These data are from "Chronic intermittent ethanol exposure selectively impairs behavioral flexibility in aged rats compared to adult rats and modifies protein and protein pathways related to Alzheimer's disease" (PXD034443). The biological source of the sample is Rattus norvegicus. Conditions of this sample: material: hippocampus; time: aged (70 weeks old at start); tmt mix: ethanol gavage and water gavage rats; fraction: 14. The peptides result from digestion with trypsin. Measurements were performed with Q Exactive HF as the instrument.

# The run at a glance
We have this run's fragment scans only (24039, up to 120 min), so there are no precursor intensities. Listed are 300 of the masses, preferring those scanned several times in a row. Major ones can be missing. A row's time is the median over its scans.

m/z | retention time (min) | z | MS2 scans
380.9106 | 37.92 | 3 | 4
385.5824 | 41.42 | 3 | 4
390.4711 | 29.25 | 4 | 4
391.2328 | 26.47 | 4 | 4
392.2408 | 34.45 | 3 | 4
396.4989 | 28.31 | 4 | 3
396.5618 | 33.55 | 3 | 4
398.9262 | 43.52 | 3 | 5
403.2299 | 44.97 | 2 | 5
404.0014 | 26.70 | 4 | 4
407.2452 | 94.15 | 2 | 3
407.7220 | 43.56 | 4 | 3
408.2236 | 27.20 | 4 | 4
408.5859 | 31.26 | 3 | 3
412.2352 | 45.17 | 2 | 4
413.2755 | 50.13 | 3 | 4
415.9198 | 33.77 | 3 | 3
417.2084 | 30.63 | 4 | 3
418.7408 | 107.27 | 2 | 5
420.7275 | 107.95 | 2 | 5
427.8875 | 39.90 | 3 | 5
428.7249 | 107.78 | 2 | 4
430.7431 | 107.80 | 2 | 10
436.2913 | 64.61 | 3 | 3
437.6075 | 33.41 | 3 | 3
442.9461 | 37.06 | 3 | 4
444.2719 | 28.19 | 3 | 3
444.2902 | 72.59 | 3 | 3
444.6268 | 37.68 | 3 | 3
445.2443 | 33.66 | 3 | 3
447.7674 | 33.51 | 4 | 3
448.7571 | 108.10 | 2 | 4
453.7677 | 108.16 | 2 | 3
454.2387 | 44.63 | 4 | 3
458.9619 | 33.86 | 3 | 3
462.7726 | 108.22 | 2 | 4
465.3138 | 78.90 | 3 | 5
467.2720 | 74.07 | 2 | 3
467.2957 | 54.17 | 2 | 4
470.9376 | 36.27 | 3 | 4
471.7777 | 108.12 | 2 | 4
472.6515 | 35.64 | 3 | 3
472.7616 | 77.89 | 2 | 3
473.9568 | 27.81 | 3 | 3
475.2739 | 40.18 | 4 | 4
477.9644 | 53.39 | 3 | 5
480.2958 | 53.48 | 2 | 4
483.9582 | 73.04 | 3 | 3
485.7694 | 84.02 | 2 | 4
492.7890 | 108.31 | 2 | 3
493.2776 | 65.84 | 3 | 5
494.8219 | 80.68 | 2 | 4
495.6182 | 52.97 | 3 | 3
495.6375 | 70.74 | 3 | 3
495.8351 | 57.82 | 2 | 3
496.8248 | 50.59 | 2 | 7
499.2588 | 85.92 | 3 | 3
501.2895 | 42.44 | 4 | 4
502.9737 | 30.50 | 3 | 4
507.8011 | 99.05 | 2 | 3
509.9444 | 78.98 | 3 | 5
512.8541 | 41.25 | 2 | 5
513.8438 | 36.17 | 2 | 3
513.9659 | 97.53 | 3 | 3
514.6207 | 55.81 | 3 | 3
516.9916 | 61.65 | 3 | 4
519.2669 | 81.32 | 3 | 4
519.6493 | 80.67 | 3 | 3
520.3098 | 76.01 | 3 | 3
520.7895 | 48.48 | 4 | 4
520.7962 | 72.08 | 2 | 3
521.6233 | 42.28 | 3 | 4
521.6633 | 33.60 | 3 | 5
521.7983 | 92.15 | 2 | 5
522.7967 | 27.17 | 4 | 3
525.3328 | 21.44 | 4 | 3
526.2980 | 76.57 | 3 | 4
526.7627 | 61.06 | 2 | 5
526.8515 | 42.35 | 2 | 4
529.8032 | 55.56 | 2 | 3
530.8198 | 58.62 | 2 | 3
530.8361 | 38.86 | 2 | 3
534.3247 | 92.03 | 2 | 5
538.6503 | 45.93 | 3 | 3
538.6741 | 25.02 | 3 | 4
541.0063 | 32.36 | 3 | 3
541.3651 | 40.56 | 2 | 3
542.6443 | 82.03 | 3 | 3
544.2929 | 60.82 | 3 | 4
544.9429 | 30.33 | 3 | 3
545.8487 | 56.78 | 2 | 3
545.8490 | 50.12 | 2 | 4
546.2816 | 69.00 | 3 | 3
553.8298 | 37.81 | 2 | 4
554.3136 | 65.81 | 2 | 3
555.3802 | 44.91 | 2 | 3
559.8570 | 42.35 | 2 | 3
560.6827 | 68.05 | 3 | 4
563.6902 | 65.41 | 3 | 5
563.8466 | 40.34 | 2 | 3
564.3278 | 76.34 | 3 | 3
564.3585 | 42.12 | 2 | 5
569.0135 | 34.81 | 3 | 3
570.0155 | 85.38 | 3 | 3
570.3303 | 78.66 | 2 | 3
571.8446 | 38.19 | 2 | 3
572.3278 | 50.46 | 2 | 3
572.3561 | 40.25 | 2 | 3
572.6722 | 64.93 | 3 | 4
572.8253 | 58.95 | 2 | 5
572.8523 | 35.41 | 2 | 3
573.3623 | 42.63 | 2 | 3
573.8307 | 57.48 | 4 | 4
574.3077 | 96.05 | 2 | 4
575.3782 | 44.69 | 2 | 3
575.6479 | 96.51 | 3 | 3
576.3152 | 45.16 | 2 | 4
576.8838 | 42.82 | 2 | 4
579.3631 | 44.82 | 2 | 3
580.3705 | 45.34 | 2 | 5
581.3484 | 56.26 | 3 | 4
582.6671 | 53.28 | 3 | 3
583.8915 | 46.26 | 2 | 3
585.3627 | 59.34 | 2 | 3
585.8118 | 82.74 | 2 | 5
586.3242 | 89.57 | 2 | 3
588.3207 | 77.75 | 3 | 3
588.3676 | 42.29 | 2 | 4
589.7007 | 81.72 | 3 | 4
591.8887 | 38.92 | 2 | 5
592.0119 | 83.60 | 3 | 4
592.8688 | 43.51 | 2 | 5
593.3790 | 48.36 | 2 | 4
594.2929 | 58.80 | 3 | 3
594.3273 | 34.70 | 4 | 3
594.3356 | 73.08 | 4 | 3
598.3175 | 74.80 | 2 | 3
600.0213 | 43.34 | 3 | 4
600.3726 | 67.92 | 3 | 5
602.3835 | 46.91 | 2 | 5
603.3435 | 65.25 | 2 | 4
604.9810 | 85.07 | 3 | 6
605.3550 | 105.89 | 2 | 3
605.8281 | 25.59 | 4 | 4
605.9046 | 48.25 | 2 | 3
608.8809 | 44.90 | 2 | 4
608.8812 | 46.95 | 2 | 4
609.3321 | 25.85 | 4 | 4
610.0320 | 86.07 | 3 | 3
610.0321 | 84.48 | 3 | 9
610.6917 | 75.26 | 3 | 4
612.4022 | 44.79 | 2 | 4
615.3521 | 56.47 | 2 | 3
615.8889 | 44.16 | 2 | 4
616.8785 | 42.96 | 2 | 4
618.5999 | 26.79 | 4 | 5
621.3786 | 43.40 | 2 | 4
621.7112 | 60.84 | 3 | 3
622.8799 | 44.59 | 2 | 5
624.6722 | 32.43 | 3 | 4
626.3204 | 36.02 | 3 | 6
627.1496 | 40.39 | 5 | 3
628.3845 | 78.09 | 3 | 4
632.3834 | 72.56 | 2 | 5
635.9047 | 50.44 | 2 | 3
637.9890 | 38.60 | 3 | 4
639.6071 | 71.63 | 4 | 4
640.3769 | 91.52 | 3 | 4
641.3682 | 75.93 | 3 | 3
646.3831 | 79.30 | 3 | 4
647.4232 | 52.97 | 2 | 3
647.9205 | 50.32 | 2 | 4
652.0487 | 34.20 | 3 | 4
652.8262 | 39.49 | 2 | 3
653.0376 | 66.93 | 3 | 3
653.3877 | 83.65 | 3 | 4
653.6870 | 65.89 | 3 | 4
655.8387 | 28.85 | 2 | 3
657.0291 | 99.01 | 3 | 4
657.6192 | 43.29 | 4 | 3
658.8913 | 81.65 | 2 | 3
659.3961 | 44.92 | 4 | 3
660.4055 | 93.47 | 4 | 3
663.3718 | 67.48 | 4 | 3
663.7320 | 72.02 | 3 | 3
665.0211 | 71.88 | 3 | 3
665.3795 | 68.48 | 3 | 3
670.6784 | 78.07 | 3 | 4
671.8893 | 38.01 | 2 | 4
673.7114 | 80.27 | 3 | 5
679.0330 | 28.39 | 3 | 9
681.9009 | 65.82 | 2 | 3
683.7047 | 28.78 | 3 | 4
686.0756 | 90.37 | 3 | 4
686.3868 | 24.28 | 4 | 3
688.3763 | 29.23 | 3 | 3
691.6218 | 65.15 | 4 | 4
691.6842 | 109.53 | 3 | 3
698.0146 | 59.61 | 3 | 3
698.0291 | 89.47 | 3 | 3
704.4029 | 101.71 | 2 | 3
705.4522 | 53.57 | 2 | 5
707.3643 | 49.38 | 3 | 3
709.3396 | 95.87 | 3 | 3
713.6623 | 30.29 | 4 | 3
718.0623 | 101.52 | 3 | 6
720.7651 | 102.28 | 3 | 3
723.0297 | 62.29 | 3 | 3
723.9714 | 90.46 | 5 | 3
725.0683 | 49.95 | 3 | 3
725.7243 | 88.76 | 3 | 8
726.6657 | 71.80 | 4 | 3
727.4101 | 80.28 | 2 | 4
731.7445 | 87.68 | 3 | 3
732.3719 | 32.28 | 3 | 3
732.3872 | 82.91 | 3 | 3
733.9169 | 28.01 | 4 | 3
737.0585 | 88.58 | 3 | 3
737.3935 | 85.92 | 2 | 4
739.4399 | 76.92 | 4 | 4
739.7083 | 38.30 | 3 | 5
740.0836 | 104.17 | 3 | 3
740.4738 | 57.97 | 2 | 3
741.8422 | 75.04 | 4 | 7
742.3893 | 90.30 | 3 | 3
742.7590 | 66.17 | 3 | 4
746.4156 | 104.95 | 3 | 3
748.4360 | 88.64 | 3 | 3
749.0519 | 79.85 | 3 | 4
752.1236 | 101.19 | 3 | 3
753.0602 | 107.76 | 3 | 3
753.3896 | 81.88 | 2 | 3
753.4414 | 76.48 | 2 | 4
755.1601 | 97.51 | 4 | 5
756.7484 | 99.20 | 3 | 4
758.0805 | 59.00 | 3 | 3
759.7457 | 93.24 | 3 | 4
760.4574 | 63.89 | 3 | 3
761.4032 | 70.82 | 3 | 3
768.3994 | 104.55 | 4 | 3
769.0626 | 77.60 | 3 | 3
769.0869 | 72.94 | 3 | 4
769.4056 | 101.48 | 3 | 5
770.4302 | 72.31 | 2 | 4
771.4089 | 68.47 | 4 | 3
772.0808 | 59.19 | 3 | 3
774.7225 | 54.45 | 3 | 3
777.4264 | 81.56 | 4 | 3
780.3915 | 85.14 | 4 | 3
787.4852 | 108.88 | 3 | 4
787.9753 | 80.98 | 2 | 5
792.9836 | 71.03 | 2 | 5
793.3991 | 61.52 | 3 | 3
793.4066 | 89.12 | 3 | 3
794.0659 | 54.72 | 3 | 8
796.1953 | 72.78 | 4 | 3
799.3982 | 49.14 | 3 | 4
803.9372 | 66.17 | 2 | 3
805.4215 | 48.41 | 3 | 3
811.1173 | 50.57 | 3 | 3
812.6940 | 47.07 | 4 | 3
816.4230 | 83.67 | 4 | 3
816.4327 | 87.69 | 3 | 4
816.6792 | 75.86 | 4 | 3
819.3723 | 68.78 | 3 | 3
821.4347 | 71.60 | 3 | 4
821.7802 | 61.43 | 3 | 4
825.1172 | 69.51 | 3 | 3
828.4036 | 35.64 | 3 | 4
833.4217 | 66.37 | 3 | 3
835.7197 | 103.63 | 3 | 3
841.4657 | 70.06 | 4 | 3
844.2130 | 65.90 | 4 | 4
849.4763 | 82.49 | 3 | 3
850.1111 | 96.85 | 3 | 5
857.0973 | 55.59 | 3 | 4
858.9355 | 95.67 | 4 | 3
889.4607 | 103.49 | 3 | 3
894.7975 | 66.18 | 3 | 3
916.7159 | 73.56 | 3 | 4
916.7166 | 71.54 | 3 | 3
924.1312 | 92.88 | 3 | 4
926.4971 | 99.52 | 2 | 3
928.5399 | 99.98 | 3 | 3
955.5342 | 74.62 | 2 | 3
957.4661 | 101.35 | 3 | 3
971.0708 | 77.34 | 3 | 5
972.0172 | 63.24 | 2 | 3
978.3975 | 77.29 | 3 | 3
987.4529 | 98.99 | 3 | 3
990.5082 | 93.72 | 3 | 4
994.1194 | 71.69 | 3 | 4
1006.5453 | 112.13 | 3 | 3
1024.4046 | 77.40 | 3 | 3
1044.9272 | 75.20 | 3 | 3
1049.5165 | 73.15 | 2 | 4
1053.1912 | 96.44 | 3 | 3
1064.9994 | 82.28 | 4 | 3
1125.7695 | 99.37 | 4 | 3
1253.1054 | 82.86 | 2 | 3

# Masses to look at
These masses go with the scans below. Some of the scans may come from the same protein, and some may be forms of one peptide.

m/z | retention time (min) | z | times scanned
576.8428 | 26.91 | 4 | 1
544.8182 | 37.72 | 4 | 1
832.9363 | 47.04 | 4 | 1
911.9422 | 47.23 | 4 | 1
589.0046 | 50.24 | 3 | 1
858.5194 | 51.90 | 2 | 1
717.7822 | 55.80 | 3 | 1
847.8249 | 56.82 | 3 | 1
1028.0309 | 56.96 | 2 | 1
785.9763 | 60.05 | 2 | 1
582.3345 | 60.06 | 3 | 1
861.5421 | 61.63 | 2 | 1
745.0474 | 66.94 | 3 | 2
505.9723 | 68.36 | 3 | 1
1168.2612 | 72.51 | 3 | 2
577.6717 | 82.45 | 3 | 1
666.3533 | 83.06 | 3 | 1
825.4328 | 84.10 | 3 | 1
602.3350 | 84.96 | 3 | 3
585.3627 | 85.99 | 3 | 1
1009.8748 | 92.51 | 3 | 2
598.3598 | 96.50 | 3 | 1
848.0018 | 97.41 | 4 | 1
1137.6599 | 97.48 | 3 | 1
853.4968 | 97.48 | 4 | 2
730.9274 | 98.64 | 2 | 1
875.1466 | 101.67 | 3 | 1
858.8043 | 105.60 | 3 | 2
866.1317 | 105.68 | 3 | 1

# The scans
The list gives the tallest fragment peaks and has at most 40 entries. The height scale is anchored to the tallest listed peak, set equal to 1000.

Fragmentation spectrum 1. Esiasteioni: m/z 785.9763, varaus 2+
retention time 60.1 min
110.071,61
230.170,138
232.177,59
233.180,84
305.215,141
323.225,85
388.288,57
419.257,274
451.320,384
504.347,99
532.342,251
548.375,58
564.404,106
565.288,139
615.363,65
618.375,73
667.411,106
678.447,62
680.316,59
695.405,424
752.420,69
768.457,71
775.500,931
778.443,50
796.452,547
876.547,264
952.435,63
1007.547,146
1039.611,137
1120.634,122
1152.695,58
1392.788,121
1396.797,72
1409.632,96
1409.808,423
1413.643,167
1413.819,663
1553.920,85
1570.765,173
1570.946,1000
Explained peaks:
451.320	y1
564.404	y2
678.447	y3
775.500	y4
876.547	y5
1039.611	y6
1152.695	y7
419.257	b1
532.342	b2
695.405	b3
796.452	b4
1007.547	b6
1120.634	b7
778.443	b4-H2O
504.347	a2
667.411	a3
768.457	a4
1570.946	parent
305.215	intact tag
Plausible peptides: {"[+304.2071]-NLYTPNIK[+304.2071]": "near certain"}
Source protein: Protein TANC2 (Tanc2, F1LTE0)

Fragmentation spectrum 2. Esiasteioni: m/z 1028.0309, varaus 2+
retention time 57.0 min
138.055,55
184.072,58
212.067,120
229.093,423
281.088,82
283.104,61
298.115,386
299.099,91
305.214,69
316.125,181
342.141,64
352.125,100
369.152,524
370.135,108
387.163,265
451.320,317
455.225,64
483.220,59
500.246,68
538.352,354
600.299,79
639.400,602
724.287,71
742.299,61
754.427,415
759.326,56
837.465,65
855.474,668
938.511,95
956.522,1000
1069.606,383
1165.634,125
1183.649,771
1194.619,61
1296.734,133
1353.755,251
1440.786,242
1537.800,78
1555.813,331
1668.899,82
Explained peaks:
451.320	y1
538.352	y2
639.400	y3
754.427	y4
855.474	y5
956.522	y6
1069.606	y7
1183.649	y8
1296.734	y9
1353.755	y10
1440.786	y11
1555.813	y12
1668.899	y13
229.093	b2
316.125	b3
387.163	b4
500.246	b5
759.326	b8
837.465	y5-H2O
938.511	y6-H2O
1165.634	y8-H2O
1537.800	y12-H2O
212.067	b2-NH3
298.115	b3-H2O
299.099	b3-NH3
369.152	b4-H2O
370.135	b4-NH3
483.220	b5-NH3
742.299	b8-NH3
305.214	intact tag
Plausible peptides: {"NNSAIDSGINLTTDTSK[+304.2071]": "near certain"}
Source protein: Plasma membrane calcium-transporting ATPase 2 (Atp2b2, P11506)

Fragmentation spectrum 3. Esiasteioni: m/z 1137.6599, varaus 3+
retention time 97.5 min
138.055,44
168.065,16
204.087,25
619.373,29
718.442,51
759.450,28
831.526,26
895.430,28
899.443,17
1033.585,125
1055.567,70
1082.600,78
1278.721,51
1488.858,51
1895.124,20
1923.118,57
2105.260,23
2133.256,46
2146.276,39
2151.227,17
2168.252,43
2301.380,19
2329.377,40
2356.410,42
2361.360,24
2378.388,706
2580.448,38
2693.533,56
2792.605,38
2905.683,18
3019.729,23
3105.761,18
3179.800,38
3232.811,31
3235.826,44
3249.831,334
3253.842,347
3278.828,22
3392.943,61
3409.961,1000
Explained peaks:
759.450	y7
1082.600	y10
1278.721	y12
1488.858	y14
2146.276	y18
2356.410	y20
2580.448	y22
2693.533	y23
2792.605	y24
2905.683	y25
3019.729	y26
619.373	b3
718.442	b4
831.526	b5
1055.567	b7
1923.118	b13
2133.256	b15
2329.377	b17
1895.124	a13
2105.260	a15
2301.380	a17
Plausible peptides: {"[+304.2071]-SNLVISDPIPGAK[+304.2071]PLPVPPELAPFVGR plus a sodium ion in place of a proton (+21.982 Da), site not determined": "toss-up"}
Source protein: BAR/IMD domain-containing adapter protein 2 (Baiap2, Q6GMN2), if the peptide is right

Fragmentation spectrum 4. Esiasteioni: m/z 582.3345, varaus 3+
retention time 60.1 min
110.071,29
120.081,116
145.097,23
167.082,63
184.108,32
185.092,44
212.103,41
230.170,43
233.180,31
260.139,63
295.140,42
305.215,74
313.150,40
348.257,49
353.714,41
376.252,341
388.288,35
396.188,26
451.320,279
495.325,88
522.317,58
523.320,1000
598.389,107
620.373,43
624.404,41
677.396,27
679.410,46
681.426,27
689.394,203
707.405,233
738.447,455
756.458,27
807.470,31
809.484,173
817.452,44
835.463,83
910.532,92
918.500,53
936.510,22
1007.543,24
Explained peaks:
451.320	y1
598.389	y2
681.426	y3
738.447	y4
809.484	y5
910.532	y6
376.252	b1
523.320	b2
620.373	b3
707.405	b4
835.463	b5
936.510	b6
1007.543	b7
689.394	b4-H2O
817.452	b5-H2O
918.500	b6-H2O
348.257	a1
495.325	a2
679.410	a4
807.470	a5
167.082	int. PS-H2O
185.092	int. PS
212.103	int. AGT[-18.0106]
295.140	int. PSQ-H2O
313.150	int. PSQ
120.081	immonium F
305.215	intact tag
Plausible peptides: {"[+304.2071]-AFPSQTAGT[-18.0106]FK[+304.2071]": "very likely"}
Source protein: BAR/IMD domain-containing adapter protein 2 (Baiap2, Q6GMN2)

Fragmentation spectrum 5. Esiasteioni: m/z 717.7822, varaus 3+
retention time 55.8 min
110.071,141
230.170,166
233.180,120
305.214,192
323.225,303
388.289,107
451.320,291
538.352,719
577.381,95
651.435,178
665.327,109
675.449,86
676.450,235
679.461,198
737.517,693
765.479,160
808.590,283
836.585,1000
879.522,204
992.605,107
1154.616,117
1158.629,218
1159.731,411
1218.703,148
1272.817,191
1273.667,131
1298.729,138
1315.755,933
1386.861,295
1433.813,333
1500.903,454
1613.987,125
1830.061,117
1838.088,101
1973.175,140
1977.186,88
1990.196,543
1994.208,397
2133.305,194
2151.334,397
Explained peaks:
451.320	y1
538.352	y2
651.435	y3
765.479	y4
879.522	y5
992.605	y6
1218.703	y8
1315.755	y9
737.517	b1
836.585	b2
1159.731	b5
1272.817	b6
1386.861	b7
1500.903	b8
1613.987	b9
1298.729	y9-NH3
808.590	a2
2151.334	parent
665.327	int. PPELNN
305.214	intact tag
Plausible peptides: {"[+304.2071]-K[+304.2071]VPPELNNISK[+304.2071]": "near certain"}
Source protein: RNA binding motif protein 26 (Rbm26, D3ZRC3)

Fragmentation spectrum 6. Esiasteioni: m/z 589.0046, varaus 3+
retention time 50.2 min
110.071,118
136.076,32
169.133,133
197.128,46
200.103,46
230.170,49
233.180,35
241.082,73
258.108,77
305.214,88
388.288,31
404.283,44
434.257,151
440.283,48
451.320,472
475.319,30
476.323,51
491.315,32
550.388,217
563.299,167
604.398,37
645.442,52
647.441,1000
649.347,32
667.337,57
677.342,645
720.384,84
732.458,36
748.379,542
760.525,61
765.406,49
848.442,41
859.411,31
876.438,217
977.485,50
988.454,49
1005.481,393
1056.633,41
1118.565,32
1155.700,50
Explained peaks:
451.320	y1
550.388	y2
647.441	y3
760.525	y4
434.257	b1
563.299	b2
677.342	b3
748.379	b4
876.438	b5
1005.481	b6
1118.565	b7
859.411	b5-NH3
988.454	b6-NH3
649.347	a3
720.384	a4
848.442	a5
977.485	a6
169.133	int. PV-CO
197.128	int. PV
200.103	int. AQ
258.108	int. QE
305.214	intact tag
Plausible peptides: {"[+304.2071]-EENAQELPVK[+304.2071]": "near certain"}
Source protein: STE20-like serine/threonine-protein kinase (Slk, O08815)

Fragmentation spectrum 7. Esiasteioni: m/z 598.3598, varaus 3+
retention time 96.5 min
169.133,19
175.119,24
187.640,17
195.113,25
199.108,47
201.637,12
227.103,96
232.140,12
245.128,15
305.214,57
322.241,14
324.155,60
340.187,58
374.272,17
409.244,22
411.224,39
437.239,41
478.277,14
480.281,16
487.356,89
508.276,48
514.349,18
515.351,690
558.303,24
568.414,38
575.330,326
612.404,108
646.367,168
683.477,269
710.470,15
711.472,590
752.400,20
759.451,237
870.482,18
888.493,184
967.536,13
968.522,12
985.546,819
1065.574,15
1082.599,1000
Explained peaks:
175.119	y1
232.140	y2
478.277	y4
575.330	y5
646.367	y6
759.451	y7
888.493	y8
985.546	y9
1082.599	y10
515.351	b2
612.404	b3
711.472	b4
558.303	y5-NH3
870.482	y8-H2O
967.536	y9-H2O
968.522	y9-NH3
1065.574	y10-NH3
374.272	a1
487.356	a2
683.477	a4
195.113	int. PP
199.108	int. PE-CO
227.103	int. PE
245.128	int. PF
324.155	int. PPE
340.187	int. PEL
411.224	int. PELA
437.239	int. PPEL
508.276	int. PPELA
305.214	intact tag
Plausible peptides: {"[+304.2071]-PLPVPPELAPFVGR": "near certain"}
Source protein: BAR/IMD domain-containing adapter protein 2 (Baiap2, Q6GMN2)

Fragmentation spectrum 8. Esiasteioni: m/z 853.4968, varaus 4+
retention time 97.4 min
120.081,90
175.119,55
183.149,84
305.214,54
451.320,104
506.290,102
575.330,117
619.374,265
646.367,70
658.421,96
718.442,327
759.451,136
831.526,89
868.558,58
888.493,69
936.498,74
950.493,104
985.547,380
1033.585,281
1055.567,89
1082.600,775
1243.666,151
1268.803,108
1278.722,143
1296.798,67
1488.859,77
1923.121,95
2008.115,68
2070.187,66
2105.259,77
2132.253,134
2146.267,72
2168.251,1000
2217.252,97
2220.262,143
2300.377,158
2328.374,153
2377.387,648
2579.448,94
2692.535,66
Relative to scan 7, this peptide measures about 1617.90 Da heavier. Shared peaks include scan 7's y1, y5, y6, y7, y8, y9 and y10.
Explained peaks:
175.119	y1
575.330	y5
646.367	y6
759.451	y7
888.493	y8
985.547	y9
1082.600	y10
1278.722	y12
1488.859	y14
2146.267	y18
506.290	b2
619.374	b3
718.442	b4
831.526	b5
1055.567	b7
1923.121	b13
658.421	int. PGAK[+304.2071]
868.558	int. PIPGAK[+304.2071]
120.081	immonium F
305.214	intact tag
Plausible peptides: {"[+304.2071]-SNLVISDPIPGAK[+304.2071]PLPVPPELAPFVGR, carrying a sodium ion in place of a proton (+21.982 Da) at an undetermined site": "very likely"}
Source protein: BAR/IMD domain-containing adapter protein 2 (Baiap2, Q6GMN2)

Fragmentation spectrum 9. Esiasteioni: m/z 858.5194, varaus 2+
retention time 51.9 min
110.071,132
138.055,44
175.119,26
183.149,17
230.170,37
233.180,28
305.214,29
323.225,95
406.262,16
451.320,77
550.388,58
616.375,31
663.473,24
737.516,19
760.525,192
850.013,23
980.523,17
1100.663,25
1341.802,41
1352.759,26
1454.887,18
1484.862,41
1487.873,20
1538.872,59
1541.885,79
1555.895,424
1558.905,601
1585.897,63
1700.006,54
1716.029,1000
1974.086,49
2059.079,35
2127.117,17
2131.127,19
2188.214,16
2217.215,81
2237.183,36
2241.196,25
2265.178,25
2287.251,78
Explained peaks:
175.119	y1
616.375	y5
737.516	b1
1100.663	b4
1341.802	b6
1454.887	b7
850.013	parent-NH3++
1716.029	parent
305.214	intact tag
Plausible peptides: {"[+304.2071]-K[+304.2071]FSEIQLSR": "very likely"}
Source protein: Monofunctional C1-tetrahydrofolate synthase, mitochondrial (Mthfd1l, B2GUZ3)

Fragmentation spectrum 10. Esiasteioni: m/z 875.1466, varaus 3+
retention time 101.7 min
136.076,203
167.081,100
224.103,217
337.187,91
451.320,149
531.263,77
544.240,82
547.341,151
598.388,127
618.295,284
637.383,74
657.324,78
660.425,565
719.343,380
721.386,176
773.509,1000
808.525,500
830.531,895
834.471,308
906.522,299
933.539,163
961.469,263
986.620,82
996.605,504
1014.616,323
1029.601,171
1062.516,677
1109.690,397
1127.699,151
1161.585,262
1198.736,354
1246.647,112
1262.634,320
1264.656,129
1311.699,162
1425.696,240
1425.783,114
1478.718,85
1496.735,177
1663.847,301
Explained peaks:
531.263	y4
618.295	y5
719.343	y6
961.469	y8
1062.516	y9
1161.585	y10
1262.634	y11
1425.696	y12
1496.735	y13
547.341	b2
660.425	b3
773.509	b4
830.531	b5
1014.616	b7
1127.699	b8
1198.736	b9
1478.718	y13-H2O
996.605	b7-H2O
1109.690	b8-H2O
986.620	a7
136.076	immonium Y
Plausible peptides: {"[+304.2071]-ELLLGPSIAYTVTELTSQNNR": "near certain"}
Source protein: Conserved oligomeric Golgi complex subunit 3 (Cog3, A0ABK0LEZ8)

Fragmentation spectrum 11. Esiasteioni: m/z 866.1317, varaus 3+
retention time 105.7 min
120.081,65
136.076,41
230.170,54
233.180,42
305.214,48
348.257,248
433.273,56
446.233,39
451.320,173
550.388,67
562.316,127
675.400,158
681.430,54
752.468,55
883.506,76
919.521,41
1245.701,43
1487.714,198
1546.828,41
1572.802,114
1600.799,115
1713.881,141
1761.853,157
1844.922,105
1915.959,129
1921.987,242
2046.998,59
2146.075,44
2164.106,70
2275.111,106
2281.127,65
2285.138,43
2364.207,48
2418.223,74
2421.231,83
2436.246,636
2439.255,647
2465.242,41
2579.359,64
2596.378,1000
Explained peaks:
451.320	y1
550.388	y2
681.430	y3
752.468	y4
883.506	y5
1546.828	y11
1921.987	y14
2164.106	y16
433.273	b1
562.316	b2
675.400	b3
919.521	b5
1487.714	b10
1600.799	b11
1713.881	b12
1844.922	b13
1915.959	b14
2046.998	b15
2146.075	b16
1572.802	a11
2596.378	parent
120.081	immonium F
305.214	intact tag
Plausible peptides: {"[+304.2071]-QELPFMATENIIMAMVK[+304.2071] + a sodium ion in place of a proton (+21.982 Da) (site open)": "very likely"}
Source protein: Adenylosuccinate lyase (Adsl, A6HSY1)

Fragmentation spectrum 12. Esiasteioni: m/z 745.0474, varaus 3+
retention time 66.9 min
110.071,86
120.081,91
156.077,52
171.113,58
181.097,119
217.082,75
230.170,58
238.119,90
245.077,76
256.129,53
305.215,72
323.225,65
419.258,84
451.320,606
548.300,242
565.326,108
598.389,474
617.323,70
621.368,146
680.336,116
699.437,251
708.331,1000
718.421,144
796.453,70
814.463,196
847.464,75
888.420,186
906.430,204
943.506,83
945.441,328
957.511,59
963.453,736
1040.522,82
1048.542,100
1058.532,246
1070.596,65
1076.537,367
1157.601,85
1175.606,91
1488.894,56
Explained peaks:
451.320	y1
598.389	y2
699.437	y3
814.463	y4
943.506	y5
1058.532	y6
1157.601	y7
419.258	b1
548.300	b2
708.331	b3
906.430	b5
963.453	b6
1076.537	b7
1175.606	b8
796.453	y4-H2O
1040.522	y6-H2O
888.420	b5-H2O
945.441	b6-H2O
680.336	a3
1048.542	a7
171.113	int. GL
217.082	int. DT
238.119	int. PTG-H2O
245.077	int. DE
256.129	int. PTG
120.081	immonium F
305.215	intact tag
Plausible peptides: {"[+304.2071]-NEC[+57.0215]PTGLVDEDTFK[+304.2071]": "near certain"}
Source protein: Calsenilin (Kcnip3, Q9JM47)

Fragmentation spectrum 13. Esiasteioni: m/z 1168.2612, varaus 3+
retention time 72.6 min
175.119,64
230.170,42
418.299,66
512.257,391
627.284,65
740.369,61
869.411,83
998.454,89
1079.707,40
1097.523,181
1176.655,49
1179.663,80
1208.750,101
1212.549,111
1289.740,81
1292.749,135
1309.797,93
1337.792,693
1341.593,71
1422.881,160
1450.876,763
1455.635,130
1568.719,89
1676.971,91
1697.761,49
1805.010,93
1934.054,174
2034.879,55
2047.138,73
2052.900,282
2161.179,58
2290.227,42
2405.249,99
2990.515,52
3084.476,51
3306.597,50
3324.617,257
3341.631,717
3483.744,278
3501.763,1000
Explained peaks:
175.119	y1
512.257	y4
627.284	y5
740.369	y6
869.411	y7
998.454	y8
1097.523	y9
1212.549	y10
1341.593	y11
1455.635	y12
1568.719	y13
1697.761	y14
2052.900	y17
418.299	b1
1079.707	b4
1208.750	b5
1337.792	b6
1450.876	b7
1676.971	b9
2034.879	y17-H2O
1309.797	a6
1422.881	a7
Plausible peptides: {"[+304.2071]-LTQK[+304.2071]EEIPEEELNEDVEEIDHAER": "near certain"}
Source protein: Plasma membrane calcium-transporting ATPase 2 (Atp2b2, P11506)

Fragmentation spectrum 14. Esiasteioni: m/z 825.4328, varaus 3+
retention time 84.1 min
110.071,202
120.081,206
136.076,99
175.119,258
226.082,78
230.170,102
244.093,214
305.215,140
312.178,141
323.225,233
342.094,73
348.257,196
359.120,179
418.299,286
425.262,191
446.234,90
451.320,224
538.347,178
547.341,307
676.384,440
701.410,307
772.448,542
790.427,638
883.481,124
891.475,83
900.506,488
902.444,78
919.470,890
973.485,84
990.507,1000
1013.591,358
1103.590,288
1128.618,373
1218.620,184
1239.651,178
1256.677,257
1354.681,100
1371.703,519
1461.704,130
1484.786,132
Explained peaks:
175.119	y1
312.178	y2
425.262	y3
538.347	y4
701.410	y5
772.448	y6
900.506	y7
1013.591	y8
1128.618	y9
1256.677	y10
1371.703	y11
1484.786	y12
418.299	b1
547.341	b2
676.384	b3
790.427	b4
919.470	b5
990.507	b6
1103.590	b7
1218.620	b8
1461.704	b10
883.481	y7-NH3
1239.651	y10-NH3
1354.681	y11-NH3
902.444	b5-NH3
973.485	b6-NH3
891.475	a5
226.082	int. EN-H2O
244.093	int. EN
359.120	int. DQD
110.071	immonium H
136.076	immonium Y
305.215	intact tag
Plausible peptides: {"[+304.2071]-LEENEAIDQDLQAYILHR": "near certain"}
Source protein: Protein TANC2 (Tanc2, F1LTE0)

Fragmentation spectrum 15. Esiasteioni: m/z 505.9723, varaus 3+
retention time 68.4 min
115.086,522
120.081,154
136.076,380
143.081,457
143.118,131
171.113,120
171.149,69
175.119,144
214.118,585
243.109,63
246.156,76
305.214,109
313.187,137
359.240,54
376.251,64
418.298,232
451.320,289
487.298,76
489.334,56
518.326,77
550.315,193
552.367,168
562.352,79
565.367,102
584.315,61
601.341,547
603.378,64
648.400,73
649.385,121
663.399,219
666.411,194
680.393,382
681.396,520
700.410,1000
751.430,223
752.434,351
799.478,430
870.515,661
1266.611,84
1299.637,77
Explained peaks:
451.320	y1
552.367	y2
666.411	y3
418.298	b1
565.367	b2
680.393	b3
751.430	b4
648.400	y3-H2O
649.385	y3-NH3
120.081	immonium F
305.214	intact tag
Plausible peptides: {"[+304.2071]-LFDAVNTK[+304.2071]": "near certain"}
Source protein: RNA binding motif protein 26 (Rbm26, D3ZRC3)

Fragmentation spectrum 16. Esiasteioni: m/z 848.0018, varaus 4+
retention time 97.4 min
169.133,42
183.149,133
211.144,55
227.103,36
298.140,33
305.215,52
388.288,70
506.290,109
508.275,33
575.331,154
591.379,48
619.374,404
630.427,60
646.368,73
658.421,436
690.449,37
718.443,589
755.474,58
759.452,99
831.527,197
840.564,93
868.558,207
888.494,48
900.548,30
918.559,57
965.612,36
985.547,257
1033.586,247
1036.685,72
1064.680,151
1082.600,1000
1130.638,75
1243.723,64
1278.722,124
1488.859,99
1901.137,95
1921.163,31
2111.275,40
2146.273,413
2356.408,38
Relative to scan 8, the neutral mass is about 21.98 Da lighter. Shared peaks include scan 8's y6, y7, y8, y9, y10, y12, y14 and y18. Moved by the same mass: that scan's b7 to 1033.586, b13 to 1901.137.
Explained peaks:
575.331	y5
646.368	y6
759.452	y7
888.494	y8
985.547	y9
1082.600	y10
1278.722	y12
1488.859	y14
1921.163	y15
2146.273	y18
2356.408	y20
506.290	b2
619.374	b3
718.443	b4
831.527	b5
918.559	b6
1033.586	b7
1130.638	b8
1243.723	b9
1901.137	b13
2111.275	b15
900.548	b6-H2O
591.379	a3
690.449	a4
183.149	int. PI-CO
211.144	int. PI
227.103	int. PE
508.275	int. PPELA
658.421	int. PGAK[+304.2071]
755.474	int. PGAK[+304.2071]P
868.558	int. PIPGAK[+304.2071]
305.215	intact tag
Plausible peptides: {"[+304.2071]-SNLVISDPIPGAK[+304.2071]PLPVPPELAPFVGR": "near certain"}
Source protein: BAR/IMD domain-containing adapter protein 2 (Baiap2, Q6GMN2)

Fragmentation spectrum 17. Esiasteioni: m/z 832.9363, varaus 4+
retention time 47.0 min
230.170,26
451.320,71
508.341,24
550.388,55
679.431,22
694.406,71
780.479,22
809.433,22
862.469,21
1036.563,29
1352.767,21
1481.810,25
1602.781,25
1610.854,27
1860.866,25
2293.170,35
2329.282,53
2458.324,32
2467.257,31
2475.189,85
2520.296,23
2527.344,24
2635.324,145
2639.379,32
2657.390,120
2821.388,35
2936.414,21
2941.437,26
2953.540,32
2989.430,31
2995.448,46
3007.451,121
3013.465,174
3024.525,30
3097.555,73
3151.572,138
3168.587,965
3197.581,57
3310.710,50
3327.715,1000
Explained peaks:
451.320	y1
508.341	y2
694.406	y4
809.433	y5
1036.563	y8
2467.257	y18
862.469	b5
1602.781	b12
1860.866	b14
2293.170	b15
2520.296	b18
2635.324	b19
2821.388	b21
Plausible peptides: {"[+304.2071]-TGNERPEAGAWEEEK[+304.2071]GGLN[+0.9840]GEGK[+304.2071]": "very likely"}
Source protein: Ras and Rab interactor 1 (Rin1, M0R999)

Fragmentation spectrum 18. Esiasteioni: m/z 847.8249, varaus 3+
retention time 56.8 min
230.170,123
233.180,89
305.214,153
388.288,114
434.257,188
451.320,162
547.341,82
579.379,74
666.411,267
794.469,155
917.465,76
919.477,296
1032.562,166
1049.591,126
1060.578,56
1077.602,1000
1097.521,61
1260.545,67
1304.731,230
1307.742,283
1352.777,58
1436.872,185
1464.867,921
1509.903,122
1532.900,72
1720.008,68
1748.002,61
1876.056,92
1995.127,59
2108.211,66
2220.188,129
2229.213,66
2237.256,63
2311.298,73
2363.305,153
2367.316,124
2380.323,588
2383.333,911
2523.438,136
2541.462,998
Explained peaks:
451.320	y1
579.379	y2
666.411	y3
794.469	y4
1077.602	y6
1509.903	y7
1995.127	y13
2108.211	y14
434.257	b1
547.341	b2
919.477	b7
1032.562	b8
1464.867	b9
1748.002	b11
1876.056	b12
1060.578	y6-NH3
1720.008	y9-NH3
1436.872	a9
2541.462	parent
305.214	intact tag
Plausible peptides: {"[+304.2071]-ELGSGGNLK[+304.2071]PWQSQK[+304.2071]": "near certain"}
Source protein: Protein TANC2 (Tanc2, F1LTE0)

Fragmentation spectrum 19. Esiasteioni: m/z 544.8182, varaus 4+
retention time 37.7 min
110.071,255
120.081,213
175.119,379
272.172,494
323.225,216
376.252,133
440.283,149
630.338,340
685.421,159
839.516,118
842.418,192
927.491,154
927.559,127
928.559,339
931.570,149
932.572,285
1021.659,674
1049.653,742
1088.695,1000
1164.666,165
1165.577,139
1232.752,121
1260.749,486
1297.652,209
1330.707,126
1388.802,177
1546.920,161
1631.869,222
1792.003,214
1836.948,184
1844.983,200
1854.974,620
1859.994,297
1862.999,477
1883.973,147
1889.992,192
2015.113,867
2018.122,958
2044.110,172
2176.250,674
Explained peaks:
175.119	y1
630.338	y5
842.418	y7
376.252	b1
1546.920	b9
1792.003	b11
1165.577	y10-NH3
2176.250	parent
Plausible peptides: {"[+304.2071]-AVSK[+304.2071]PSRPDMNPIR": "very likely"}
Source protein: Cap-specific mRNA (nucleoside-2'-O-)-methyltransferase 1 (Cmtr1, Q5U2Z5)

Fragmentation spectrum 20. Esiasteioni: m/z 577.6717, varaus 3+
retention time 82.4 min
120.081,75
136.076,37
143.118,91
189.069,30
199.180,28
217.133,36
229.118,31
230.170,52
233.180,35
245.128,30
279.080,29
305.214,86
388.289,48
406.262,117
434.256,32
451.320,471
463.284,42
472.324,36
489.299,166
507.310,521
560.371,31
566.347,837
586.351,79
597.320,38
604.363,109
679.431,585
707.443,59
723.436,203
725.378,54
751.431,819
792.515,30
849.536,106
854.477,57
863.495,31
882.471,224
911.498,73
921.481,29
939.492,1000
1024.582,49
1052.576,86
Explained peaks:
451.320	y1
566.347	y2
679.431	y3
792.515	y4
849.536	y5
406.262	b1
507.310	b2
604.363	b3
751.431	b4
882.471	b5
939.492	b6
1052.576	b7
489.299	b2-H2O
586.351	b3-H2O
921.481	b6-H2O
723.436	a4
854.477	a5
911.498	a6
1024.582	a7
189.069	int. MG
217.133	int. PF-CO
229.118	int. ID
245.128	int. PF
120.081	immonium F
305.214	intact tag
Plausible peptides: {"[+304.2071]-TTPFMGIIDK[+304.2071]": "near certain"}
Source protein: Protein TANC2 (Tanc2, F1LTE0)

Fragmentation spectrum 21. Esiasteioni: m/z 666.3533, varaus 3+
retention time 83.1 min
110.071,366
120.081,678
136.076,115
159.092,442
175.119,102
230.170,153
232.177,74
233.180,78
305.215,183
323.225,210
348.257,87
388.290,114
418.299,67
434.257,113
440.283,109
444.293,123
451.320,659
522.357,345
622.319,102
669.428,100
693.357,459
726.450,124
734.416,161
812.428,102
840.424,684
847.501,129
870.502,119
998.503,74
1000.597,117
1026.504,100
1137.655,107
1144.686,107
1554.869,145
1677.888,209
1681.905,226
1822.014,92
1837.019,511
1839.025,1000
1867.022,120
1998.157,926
Explained peaks:
451.320	y1
522.357	y2
669.428	y3
726.450	y4
870.502	y6
434.257	b1
622.319	b3
693.357	b4
840.424	b5
1026.504	b6
812.428	a5
998.503	a6
120.081	immonium F
159.092	immonium W
305.215	intact tag
Plausible peptides: {"[+304.2071]-EMGAFWTGSGFAK[+304.2071]": "near certain"}
Source protein: Similar to SPPL2b; presenilin-like protein 1, isoform CRA_a (RGD1308556, A6K8E4)

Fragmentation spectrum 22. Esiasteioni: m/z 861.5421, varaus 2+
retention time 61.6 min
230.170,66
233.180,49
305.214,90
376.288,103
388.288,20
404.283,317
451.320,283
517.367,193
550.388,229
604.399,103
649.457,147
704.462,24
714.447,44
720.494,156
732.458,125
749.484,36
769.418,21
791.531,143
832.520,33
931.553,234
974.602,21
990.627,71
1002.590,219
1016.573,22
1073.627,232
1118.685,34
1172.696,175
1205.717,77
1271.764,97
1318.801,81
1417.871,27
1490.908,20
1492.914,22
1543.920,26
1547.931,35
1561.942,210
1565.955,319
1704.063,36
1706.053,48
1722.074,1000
Explained peaks:
451.320	y1
550.388	y2
649.457	y3
720.494	y4
791.531	y5
990.627	y7
1118.685	y8
1205.717	y9
1318.801	y10
404.283	b1
517.367	b2
604.399	b3
732.458	b4
931.553	b6
1002.590	b7
1073.627	b8
1172.696	b9
1271.764	b10
714.447	b4-H2O
376.288	a1
704.462	a4
974.602	a7
1722.074	parent
305.214	intact tag
Plausible peptides: {"[+304.2071]-VLSQQAAAVVK[+304.2071]": "near certain"}
Source protein: Adenylosuccinate lyase (Adsl, A6HSY1)

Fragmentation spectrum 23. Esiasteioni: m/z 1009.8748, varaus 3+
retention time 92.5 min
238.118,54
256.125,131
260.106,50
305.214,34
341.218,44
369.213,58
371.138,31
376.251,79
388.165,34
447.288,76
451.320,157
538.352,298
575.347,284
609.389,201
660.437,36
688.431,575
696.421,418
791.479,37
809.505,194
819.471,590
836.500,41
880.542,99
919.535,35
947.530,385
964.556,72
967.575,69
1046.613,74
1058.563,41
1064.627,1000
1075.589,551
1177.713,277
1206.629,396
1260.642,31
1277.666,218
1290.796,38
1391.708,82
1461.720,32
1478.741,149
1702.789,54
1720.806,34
Explained peaks:
451.320	y1
538.352	y2
609.389	y3
696.421	y4
809.505	y5
880.542	y6
967.575	y7
1064.627	y8
1177.713	y9
1290.796	y10
376.251	b1
447.288	b2
575.347	b3
688.431	b4
819.471	b5
947.530	b6
1075.589	b7
1206.629	b8
1277.666	b9
1391.708	b10
1478.741	b11
1046.613	y8-H2O
1058.563	b7-NH3
1260.642	b9-NH3
1461.720	b11-NH3
1720.806	b14-NH3
660.437	a4
791.479	a5
919.535	a6
260.106	int. MQ
369.213	int. LPSA
388.165	int. MQQ
305.214	intact tag
Plausible peptides: {"[+304.2071]-AAQLMQQMANSN[+0.9840]GSILPSALSASK[+304.2071]": "very likely"}
Source protein: BAR/IMD domain-containing adapter protein 2 (Baiap2, Q6GMN2)

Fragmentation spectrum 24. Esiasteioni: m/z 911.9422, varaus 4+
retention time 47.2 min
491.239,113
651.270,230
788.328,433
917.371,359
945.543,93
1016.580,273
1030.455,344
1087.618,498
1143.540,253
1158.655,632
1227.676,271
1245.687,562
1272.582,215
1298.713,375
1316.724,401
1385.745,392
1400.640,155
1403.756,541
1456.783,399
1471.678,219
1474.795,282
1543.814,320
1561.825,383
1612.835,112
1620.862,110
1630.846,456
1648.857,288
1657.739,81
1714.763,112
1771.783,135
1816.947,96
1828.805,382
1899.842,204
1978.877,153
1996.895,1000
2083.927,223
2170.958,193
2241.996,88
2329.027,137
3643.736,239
Explained peaks:
491.239	y4
651.270	y5
788.328	y6
917.371	y7
1030.455	y8
1143.540	y9
1272.582	y10
1400.640	y11
1471.678	y12
1657.739	y14
1714.763	y15
1771.783	y16
1828.805	y17
1899.842	y18
1996.895	y19
2083.927	y20
2170.958	y21
2241.996	y22
2329.027	y23
945.543	b7
1016.580	b8
1087.618	b9
1158.655	b10
1245.687	b11
1316.724	b12
1403.756	b13
1474.795	b14
1561.825	b15
1648.857	b16
1816.947	b18
1978.877	y19-H2O
1227.676	b11-H2O
1298.713	b12-H2O
1385.745	b13-H2O
1456.783	b14-H2O
1543.814	b15-H2O
1630.846	b16-H2O
1620.862	a16
Plausible peptides: {"[+304.2071]-RPAASSAAAASASASSPAGGGGEAQELLEHC[+57.0215]GVC[+57.0215]R": "near certain"}
Source protein: Transcription intermediary factor 1-beta (Trim28, O08629)

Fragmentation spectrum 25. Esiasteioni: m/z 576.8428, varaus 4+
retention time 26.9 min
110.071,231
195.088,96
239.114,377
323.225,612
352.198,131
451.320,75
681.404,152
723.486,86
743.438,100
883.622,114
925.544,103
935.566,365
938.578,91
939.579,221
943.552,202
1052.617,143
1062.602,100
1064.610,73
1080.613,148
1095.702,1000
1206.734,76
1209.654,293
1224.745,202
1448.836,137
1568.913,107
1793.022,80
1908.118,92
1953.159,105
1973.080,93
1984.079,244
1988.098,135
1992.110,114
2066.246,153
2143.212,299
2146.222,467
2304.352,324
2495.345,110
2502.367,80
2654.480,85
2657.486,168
Explained peaks:
451.320	y1
883.622	y2
1095.702	y4
1224.745	y5
681.404	y6++
1448.836	y7
743.438	b4
943.552	b6
1080.613	b7
1209.654	b8
1206.734	y5-H2O
925.544	b6-H2O
1062.602	b7-H2O
1052.617	a7
2304.352	parent
110.071	immonium H
Plausible peptides: {"[+304.2071]-THLSLSHEPDK[+304.2071]K[+304.2071]": "near certain"}
Source protein: Monofunctional C1-tetrahydrofolate synthase, mitochondrial (Mthfd1l, B2GUZ3)

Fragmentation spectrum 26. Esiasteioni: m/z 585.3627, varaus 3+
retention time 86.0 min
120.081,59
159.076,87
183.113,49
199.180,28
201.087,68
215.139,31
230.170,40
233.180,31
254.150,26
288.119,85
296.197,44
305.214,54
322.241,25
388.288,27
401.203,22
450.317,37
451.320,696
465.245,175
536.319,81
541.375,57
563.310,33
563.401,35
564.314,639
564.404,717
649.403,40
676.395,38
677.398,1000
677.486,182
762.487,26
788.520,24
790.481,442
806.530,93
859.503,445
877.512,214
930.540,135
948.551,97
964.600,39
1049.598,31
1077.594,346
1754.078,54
Explained peaks:
451.320	y1
564.404	y2
677.486	y3
806.530	y4
964.600	y6
465.245	b1
564.314	b2
677.398	b3
790.481	b4
877.512	b5
948.551	b6
1077.594	b7
788.520	y4-H2O
859.503	b5-H2O
930.540	b6-H2O
536.319	a2
649.403	a3
762.487	a4
1049.598	a7
1754.078	parent
159.076	int. SA
201.087	int. AE
288.119	int. SAE
401.203	int. LSAE
305.214	intact tag
Plausible peptides: {"[+304.2071]-C[+57.0215]VLLSAEILK[+304.2071]": "near certain"}
Source protein: Trafficking protein particle complex subunit 8 (Trappc8, F1M9W9)

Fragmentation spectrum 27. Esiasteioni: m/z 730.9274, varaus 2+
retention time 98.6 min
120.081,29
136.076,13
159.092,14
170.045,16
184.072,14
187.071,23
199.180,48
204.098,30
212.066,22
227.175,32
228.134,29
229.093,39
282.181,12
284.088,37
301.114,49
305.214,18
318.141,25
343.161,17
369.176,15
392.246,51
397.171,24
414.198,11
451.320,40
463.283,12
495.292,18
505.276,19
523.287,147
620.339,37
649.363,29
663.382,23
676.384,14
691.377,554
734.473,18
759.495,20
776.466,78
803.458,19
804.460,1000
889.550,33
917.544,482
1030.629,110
Explained peaks:
204.098	y2
318.141	y3
392.246	b1
523.287	b2
620.339	b3
691.377	b4
804.460	b5
917.544	b6
1030.629	b7
187.071	y2-NH3
301.114	y3-NH3
414.198	y4-NH3
505.276	b2-H2O
495.292	a2
663.382	a4
776.466	a5
889.550	a6
199.180	int. LI-CO
227.175	int. LI
228.134	int. IN
229.093	int. NN
282.181	int. PAL
305.214	intact tag
Plausible peptides: {"[+304.2071]-SMPALIIINNA": "near certain"}
Source protein: Trafficking protein particle complex subunit 8 (Trappc8, F1M9W9)

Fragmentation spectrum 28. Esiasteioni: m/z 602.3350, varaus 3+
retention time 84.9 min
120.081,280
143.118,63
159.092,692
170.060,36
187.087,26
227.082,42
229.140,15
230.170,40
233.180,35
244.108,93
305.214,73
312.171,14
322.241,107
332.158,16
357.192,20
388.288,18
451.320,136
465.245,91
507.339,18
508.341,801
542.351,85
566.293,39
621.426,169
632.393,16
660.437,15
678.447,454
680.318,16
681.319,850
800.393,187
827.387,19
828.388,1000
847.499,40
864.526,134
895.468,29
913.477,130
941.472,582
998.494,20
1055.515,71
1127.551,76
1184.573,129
Explained peaks:
451.320	y1
508.341	y2
621.426	y3
678.447	y4
864.526	y6
941.472	b5
998.494	b6
1127.551	b7
1184.573	b8
660.437	y4-H2O
847.499	y6-NH3
120.081	immonium F
305.214	intact tag
Plausible peptides: {"[+304.2071]-M[+15.9949]GFREGEGLGK[+304.2071]": "likely"}
Source protein: Cap-specific mRNA (nucleoside-2'-O-)-methyltransferase 1 (Cmtr1, Q5U2Z5), if the peptide is right

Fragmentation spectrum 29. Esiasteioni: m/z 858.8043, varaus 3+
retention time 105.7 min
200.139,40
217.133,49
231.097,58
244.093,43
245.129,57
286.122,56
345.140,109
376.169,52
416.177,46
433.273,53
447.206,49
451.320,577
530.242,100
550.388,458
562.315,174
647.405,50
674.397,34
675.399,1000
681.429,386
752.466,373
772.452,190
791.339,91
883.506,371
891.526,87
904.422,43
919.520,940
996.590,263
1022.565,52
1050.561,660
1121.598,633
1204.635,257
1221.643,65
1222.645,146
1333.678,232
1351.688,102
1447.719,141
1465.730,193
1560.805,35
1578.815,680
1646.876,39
Compared with scan 11, the neutral mass is about 21.98 Da lighter. Recurring here: scan 11's b2, b3, b5, y1, y2, y3, y4 and y5. Shifted by that mass: that scan's b10 to 1465.730, b11 to 1578.815.
Explained peaks:
451.320	y1
550.388	y2
681.429	y3
752.466	y4
883.506	y5
996.590	y6
433.273	b1
562.315	b2
675.399	b3
772.452	b4
919.520	b5
1050.561	b6
1121.598	b7
1222.645	b8
1351.688	b9
1465.730	b10
1578.815	b11
1204.635	b8-H2O
1333.678	b9-H2O
1447.719	b10-H2O
1560.805	b11-H2O
647.405	a3
891.526	a5
1022.565	a6
217.133	int. PF-CO
231.097	int. TE
244.093	int. EN
245.129	int. PF
345.140	int. TEN
376.169	int. PFM
416.177	int. ATEN
447.206	int. PFMA
Plausible peptides: {"[+304.2071]-QELPFMATENIIMAMVK[+304.2071]": "near certain"}
Source protein: Adenylosuccinate lyase (Adsl, A6HSY1)

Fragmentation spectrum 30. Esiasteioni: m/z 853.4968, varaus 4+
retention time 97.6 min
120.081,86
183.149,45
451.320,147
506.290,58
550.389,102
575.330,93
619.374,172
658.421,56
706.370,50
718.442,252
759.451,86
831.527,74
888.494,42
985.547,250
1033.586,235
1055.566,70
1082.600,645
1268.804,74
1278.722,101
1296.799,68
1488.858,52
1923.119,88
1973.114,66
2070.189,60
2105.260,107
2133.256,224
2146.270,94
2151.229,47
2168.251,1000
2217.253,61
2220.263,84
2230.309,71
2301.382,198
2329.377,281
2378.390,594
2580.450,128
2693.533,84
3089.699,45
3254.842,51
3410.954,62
The same precursor as scan 8 and at about the same time. Shared peaks include that scan's y5, y7, y8, y9, y10, y12, y14 and y18.
Explained peaks:
575.330	y5
759.451	y7
888.494	y8
985.547	y9
1082.600	y10
1278.722	y12
1488.858	y14
2146.270	y18
2580.450	y22
2693.533	y23
506.290	b2
619.374	b3
718.442	b4
831.527	b5
1055.566	b7
1923.119	b13
2133.256	b15
2230.309	b16
2329.377	b17
2105.260	a15
2301.382	a17
3410.954	parent
658.421	int. PGAK[+304.2071]
120.081	immonium F
Plausible peptides: {"[+304.2071]-SNLVISDPIPGAK[+304.2071]PLPVPPELAPFVGR + a sodium ion in place of a proton (+21.982 Da) (site open)": "very likely"}
Source protein: BAR/IMD domain-containing adapter protein 2 (Baiap2, Q6GMN2)

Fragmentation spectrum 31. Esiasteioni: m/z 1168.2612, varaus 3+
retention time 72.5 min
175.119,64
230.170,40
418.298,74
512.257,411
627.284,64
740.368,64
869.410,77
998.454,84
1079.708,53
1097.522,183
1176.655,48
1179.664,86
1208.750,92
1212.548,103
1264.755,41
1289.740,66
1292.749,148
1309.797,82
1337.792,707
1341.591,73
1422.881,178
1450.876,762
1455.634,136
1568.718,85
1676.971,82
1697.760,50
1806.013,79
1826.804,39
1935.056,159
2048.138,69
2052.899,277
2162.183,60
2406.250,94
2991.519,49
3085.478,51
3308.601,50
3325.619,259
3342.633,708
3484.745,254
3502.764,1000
The same precursor as scan 13 and at about the same time. The peaks in common include that scan's y8, y9, y10, y11, y12, y13, y14 and y17.
Explained peaks:
175.119	y1
512.257	y4
627.284	y5
740.368	y6
869.410	y7
998.454	y8
1097.522	y9
1212.548	y10
1341.591	y11
1455.634	y12
1568.718	y13
1697.760	y14
1826.804	y15
2052.899	y17
3085.478	y23
418.298	b1
1079.708	b4
1208.750	b5
1337.792	b6
1450.876	b7
1676.971	b9
1806.013	b10
1935.056	b11
2048.138	b12
2162.183	b13
2406.250	b15
2991.519	b20
1309.797	a6
1422.881	a7
3502.764	parent
Plausible peptides: {"[+304.2071]-LTQK[+304.2071]EEIPEEELNEDVEEIDHAER": "near certain"}
Source protein: Plasma membrane calcium-transporting ATPase 2 (Atp2b2, P11506)

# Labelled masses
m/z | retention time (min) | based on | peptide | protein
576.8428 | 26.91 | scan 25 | [+304.2071]-THLSLSHEPDK[+304.2071]K[+304.2071] | Mthfd1l
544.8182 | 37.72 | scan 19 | [+304.2071]-AVSK[+304.2071]PSRPDMNPIR | Cmtr1
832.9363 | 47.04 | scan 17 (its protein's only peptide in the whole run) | [+304.2071]-TGNERPEAGAWEEEK[+304.2071]GGLN[+0.9840]GEGK[+304.2071] | Rin1 (rests on one peptide)
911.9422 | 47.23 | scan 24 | [+304.2071]-RPAASSAAAASASASSPAGGGGEAQELLEHC[+57.0215]GVC[+57.0215]R | Trim28
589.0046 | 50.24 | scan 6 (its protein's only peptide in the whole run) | [+304.2071]-EENAQELPVK[+304.2071] | Slk (rests on one peptide)
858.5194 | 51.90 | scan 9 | [+304.2071]-K[+304.2071]FSEIQLSR | Mthfd1l
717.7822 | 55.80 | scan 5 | [+304.2071]-K[+304.2071]VPPELNNISK[+304.2071] | Rbm26
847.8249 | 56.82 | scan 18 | [+304.2071]-ELGSGGNLK[+304.2071]PWQSQK[+304.2071] | Tanc2
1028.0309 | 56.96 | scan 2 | NNSAIDSGINLTTDTSK[+304.2071] | Atp2b2
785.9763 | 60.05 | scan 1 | [+304.2071]-NLYTPNIK[+304.2071] | Tanc2
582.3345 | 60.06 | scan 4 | [+304.2071]-AFPSQTAGT[-18.0106]FK[+304.2071] | Baiap2
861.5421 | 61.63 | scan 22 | [+304.2071]-VLSQQAAAVVK[+304.2071] | Adsl
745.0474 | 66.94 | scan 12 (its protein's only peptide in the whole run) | [+304.2071]-NEC[+57.0215]PTGLVDEDTFK[+304.2071] | Kcnip3 (rests on one peptide)
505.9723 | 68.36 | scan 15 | [+304.2071]-LFDAVNTK[+304.2071] | Rbm26
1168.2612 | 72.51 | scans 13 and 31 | [+304.2071]-LTQK[+304.2071]EEIPEEELNEDVEEIDHAER | Atp2b2
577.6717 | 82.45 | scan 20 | [+304.2071]-TTPFMGIIDK[+304.2071] | Tanc2
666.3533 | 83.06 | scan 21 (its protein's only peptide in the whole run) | [+304.2071]-EMGAFWTGSGFAK[+304.2071] | Similar to SPPL2b; presenilin-like protein 1, isoform CRA_a (A6K8E4) (rests on one peptide)
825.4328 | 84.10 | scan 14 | [+304.2071]-LEENEAIDQDLQAYILHR | Tanc2
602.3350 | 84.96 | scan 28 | [+304.2071]-M[+15.9949]GFREGEGLGK[+304.2071] (uncertain) | Cmtr1, if the peptide is right
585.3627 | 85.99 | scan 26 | [+304.2071]-C[+57.0215]VLLSAEILK[+304.2071] | Trappc8
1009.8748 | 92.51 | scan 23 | [+304.2071]-AAQLMQQMANSN[+0.9840]GSILPSALSASK[+304.2071] | Baiap2
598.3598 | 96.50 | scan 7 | [+304.2071]-PLPVPPELAPFVGR | Baiap2
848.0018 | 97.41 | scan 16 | [+304.2071]-SNLVISDPIPGAK[+304.2071]PLPVPPELAPFVGR | Baiap2
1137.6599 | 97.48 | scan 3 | [+304.2071]-SNLVISDPIPGAK[+304.2071]PLPVPPELAPFVGR + a sodium ion in place of a proton (+21.982 Da) (site open) (only a guess) | Baiap2, if the peptide is right
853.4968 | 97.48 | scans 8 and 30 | [+304.2071]-SNLVISDPIPGAK[+304.2071]PLPVPPELAPFVGR with a sodium ion in place of a proton (+21.982 Da) (unlocalised) | Baiap2
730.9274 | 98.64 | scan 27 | [+304.2071]-SMPALIIINNA | Trappc8
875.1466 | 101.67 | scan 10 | [+304.2071]-ELLLGPSIAYTVTELTSQNNR | Cog3
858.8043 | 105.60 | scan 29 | [+304.2071]-QELPFMATENIIMAMVK[+304.2071] | Adsl
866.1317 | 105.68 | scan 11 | [+304.2071]-QELPFMATENIIMAMVK[+304.2071] with a sodium ion in place of a proton (+21.982 Da); the site is not settled | Adsl

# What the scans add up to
- Scans 1, 14, 18 and 20: 4 peptides of Protein TANC2 (Tanc2, F1LTE0). These scans cover residues 204-218, 600-617, 857-864 and 1844-1853 of its 1992 residues.
- Scans 2, 13 and 31: 2 peptides of Plasma membrane calcium-transporting ATPase 2 (Atp2b2, P11506). These scans cover residues 1098-1121 and 1209-1225 of its 1243 residues.
- Scans 4, 7, 8, 16, 23 and 30: 4 peptides of BAR/IMD domain-containing adapter protein 2 (Baiap2, Q6GMN2). These scans cover residues 240-290 and 478-488 of its 535 residues. Scan 3 may belong here too.
- Scans 5 and 15: 2 peptides of RNA binding motif protein 26 (Rbm26, D3ZRC3). These scans cover residues 72-79 and 548-558 of its 1017 residues.
- Scans 9 and 25: 2 peptides of Monofunctional C1-tetrahydrofolate synthase, mitochondrial (Mthfd1l, B2GUZ3). These scans cover residues 530-538 and 909-920 of its 977 residues.
- Scans 11, 22 and 29: 2 peptides of Adenylosuccinate lyase (Adsl, A6HSY1). These scans cover residues 375-391 and 405-415 of its 484 residues.
- Scans 26 and 27: 2 peptides of Trafficking protein particle complex subunit 8 (Trappc8, F1M9W9). These scans cover residues 505-514 and 1430-1440 of its 1440 residues.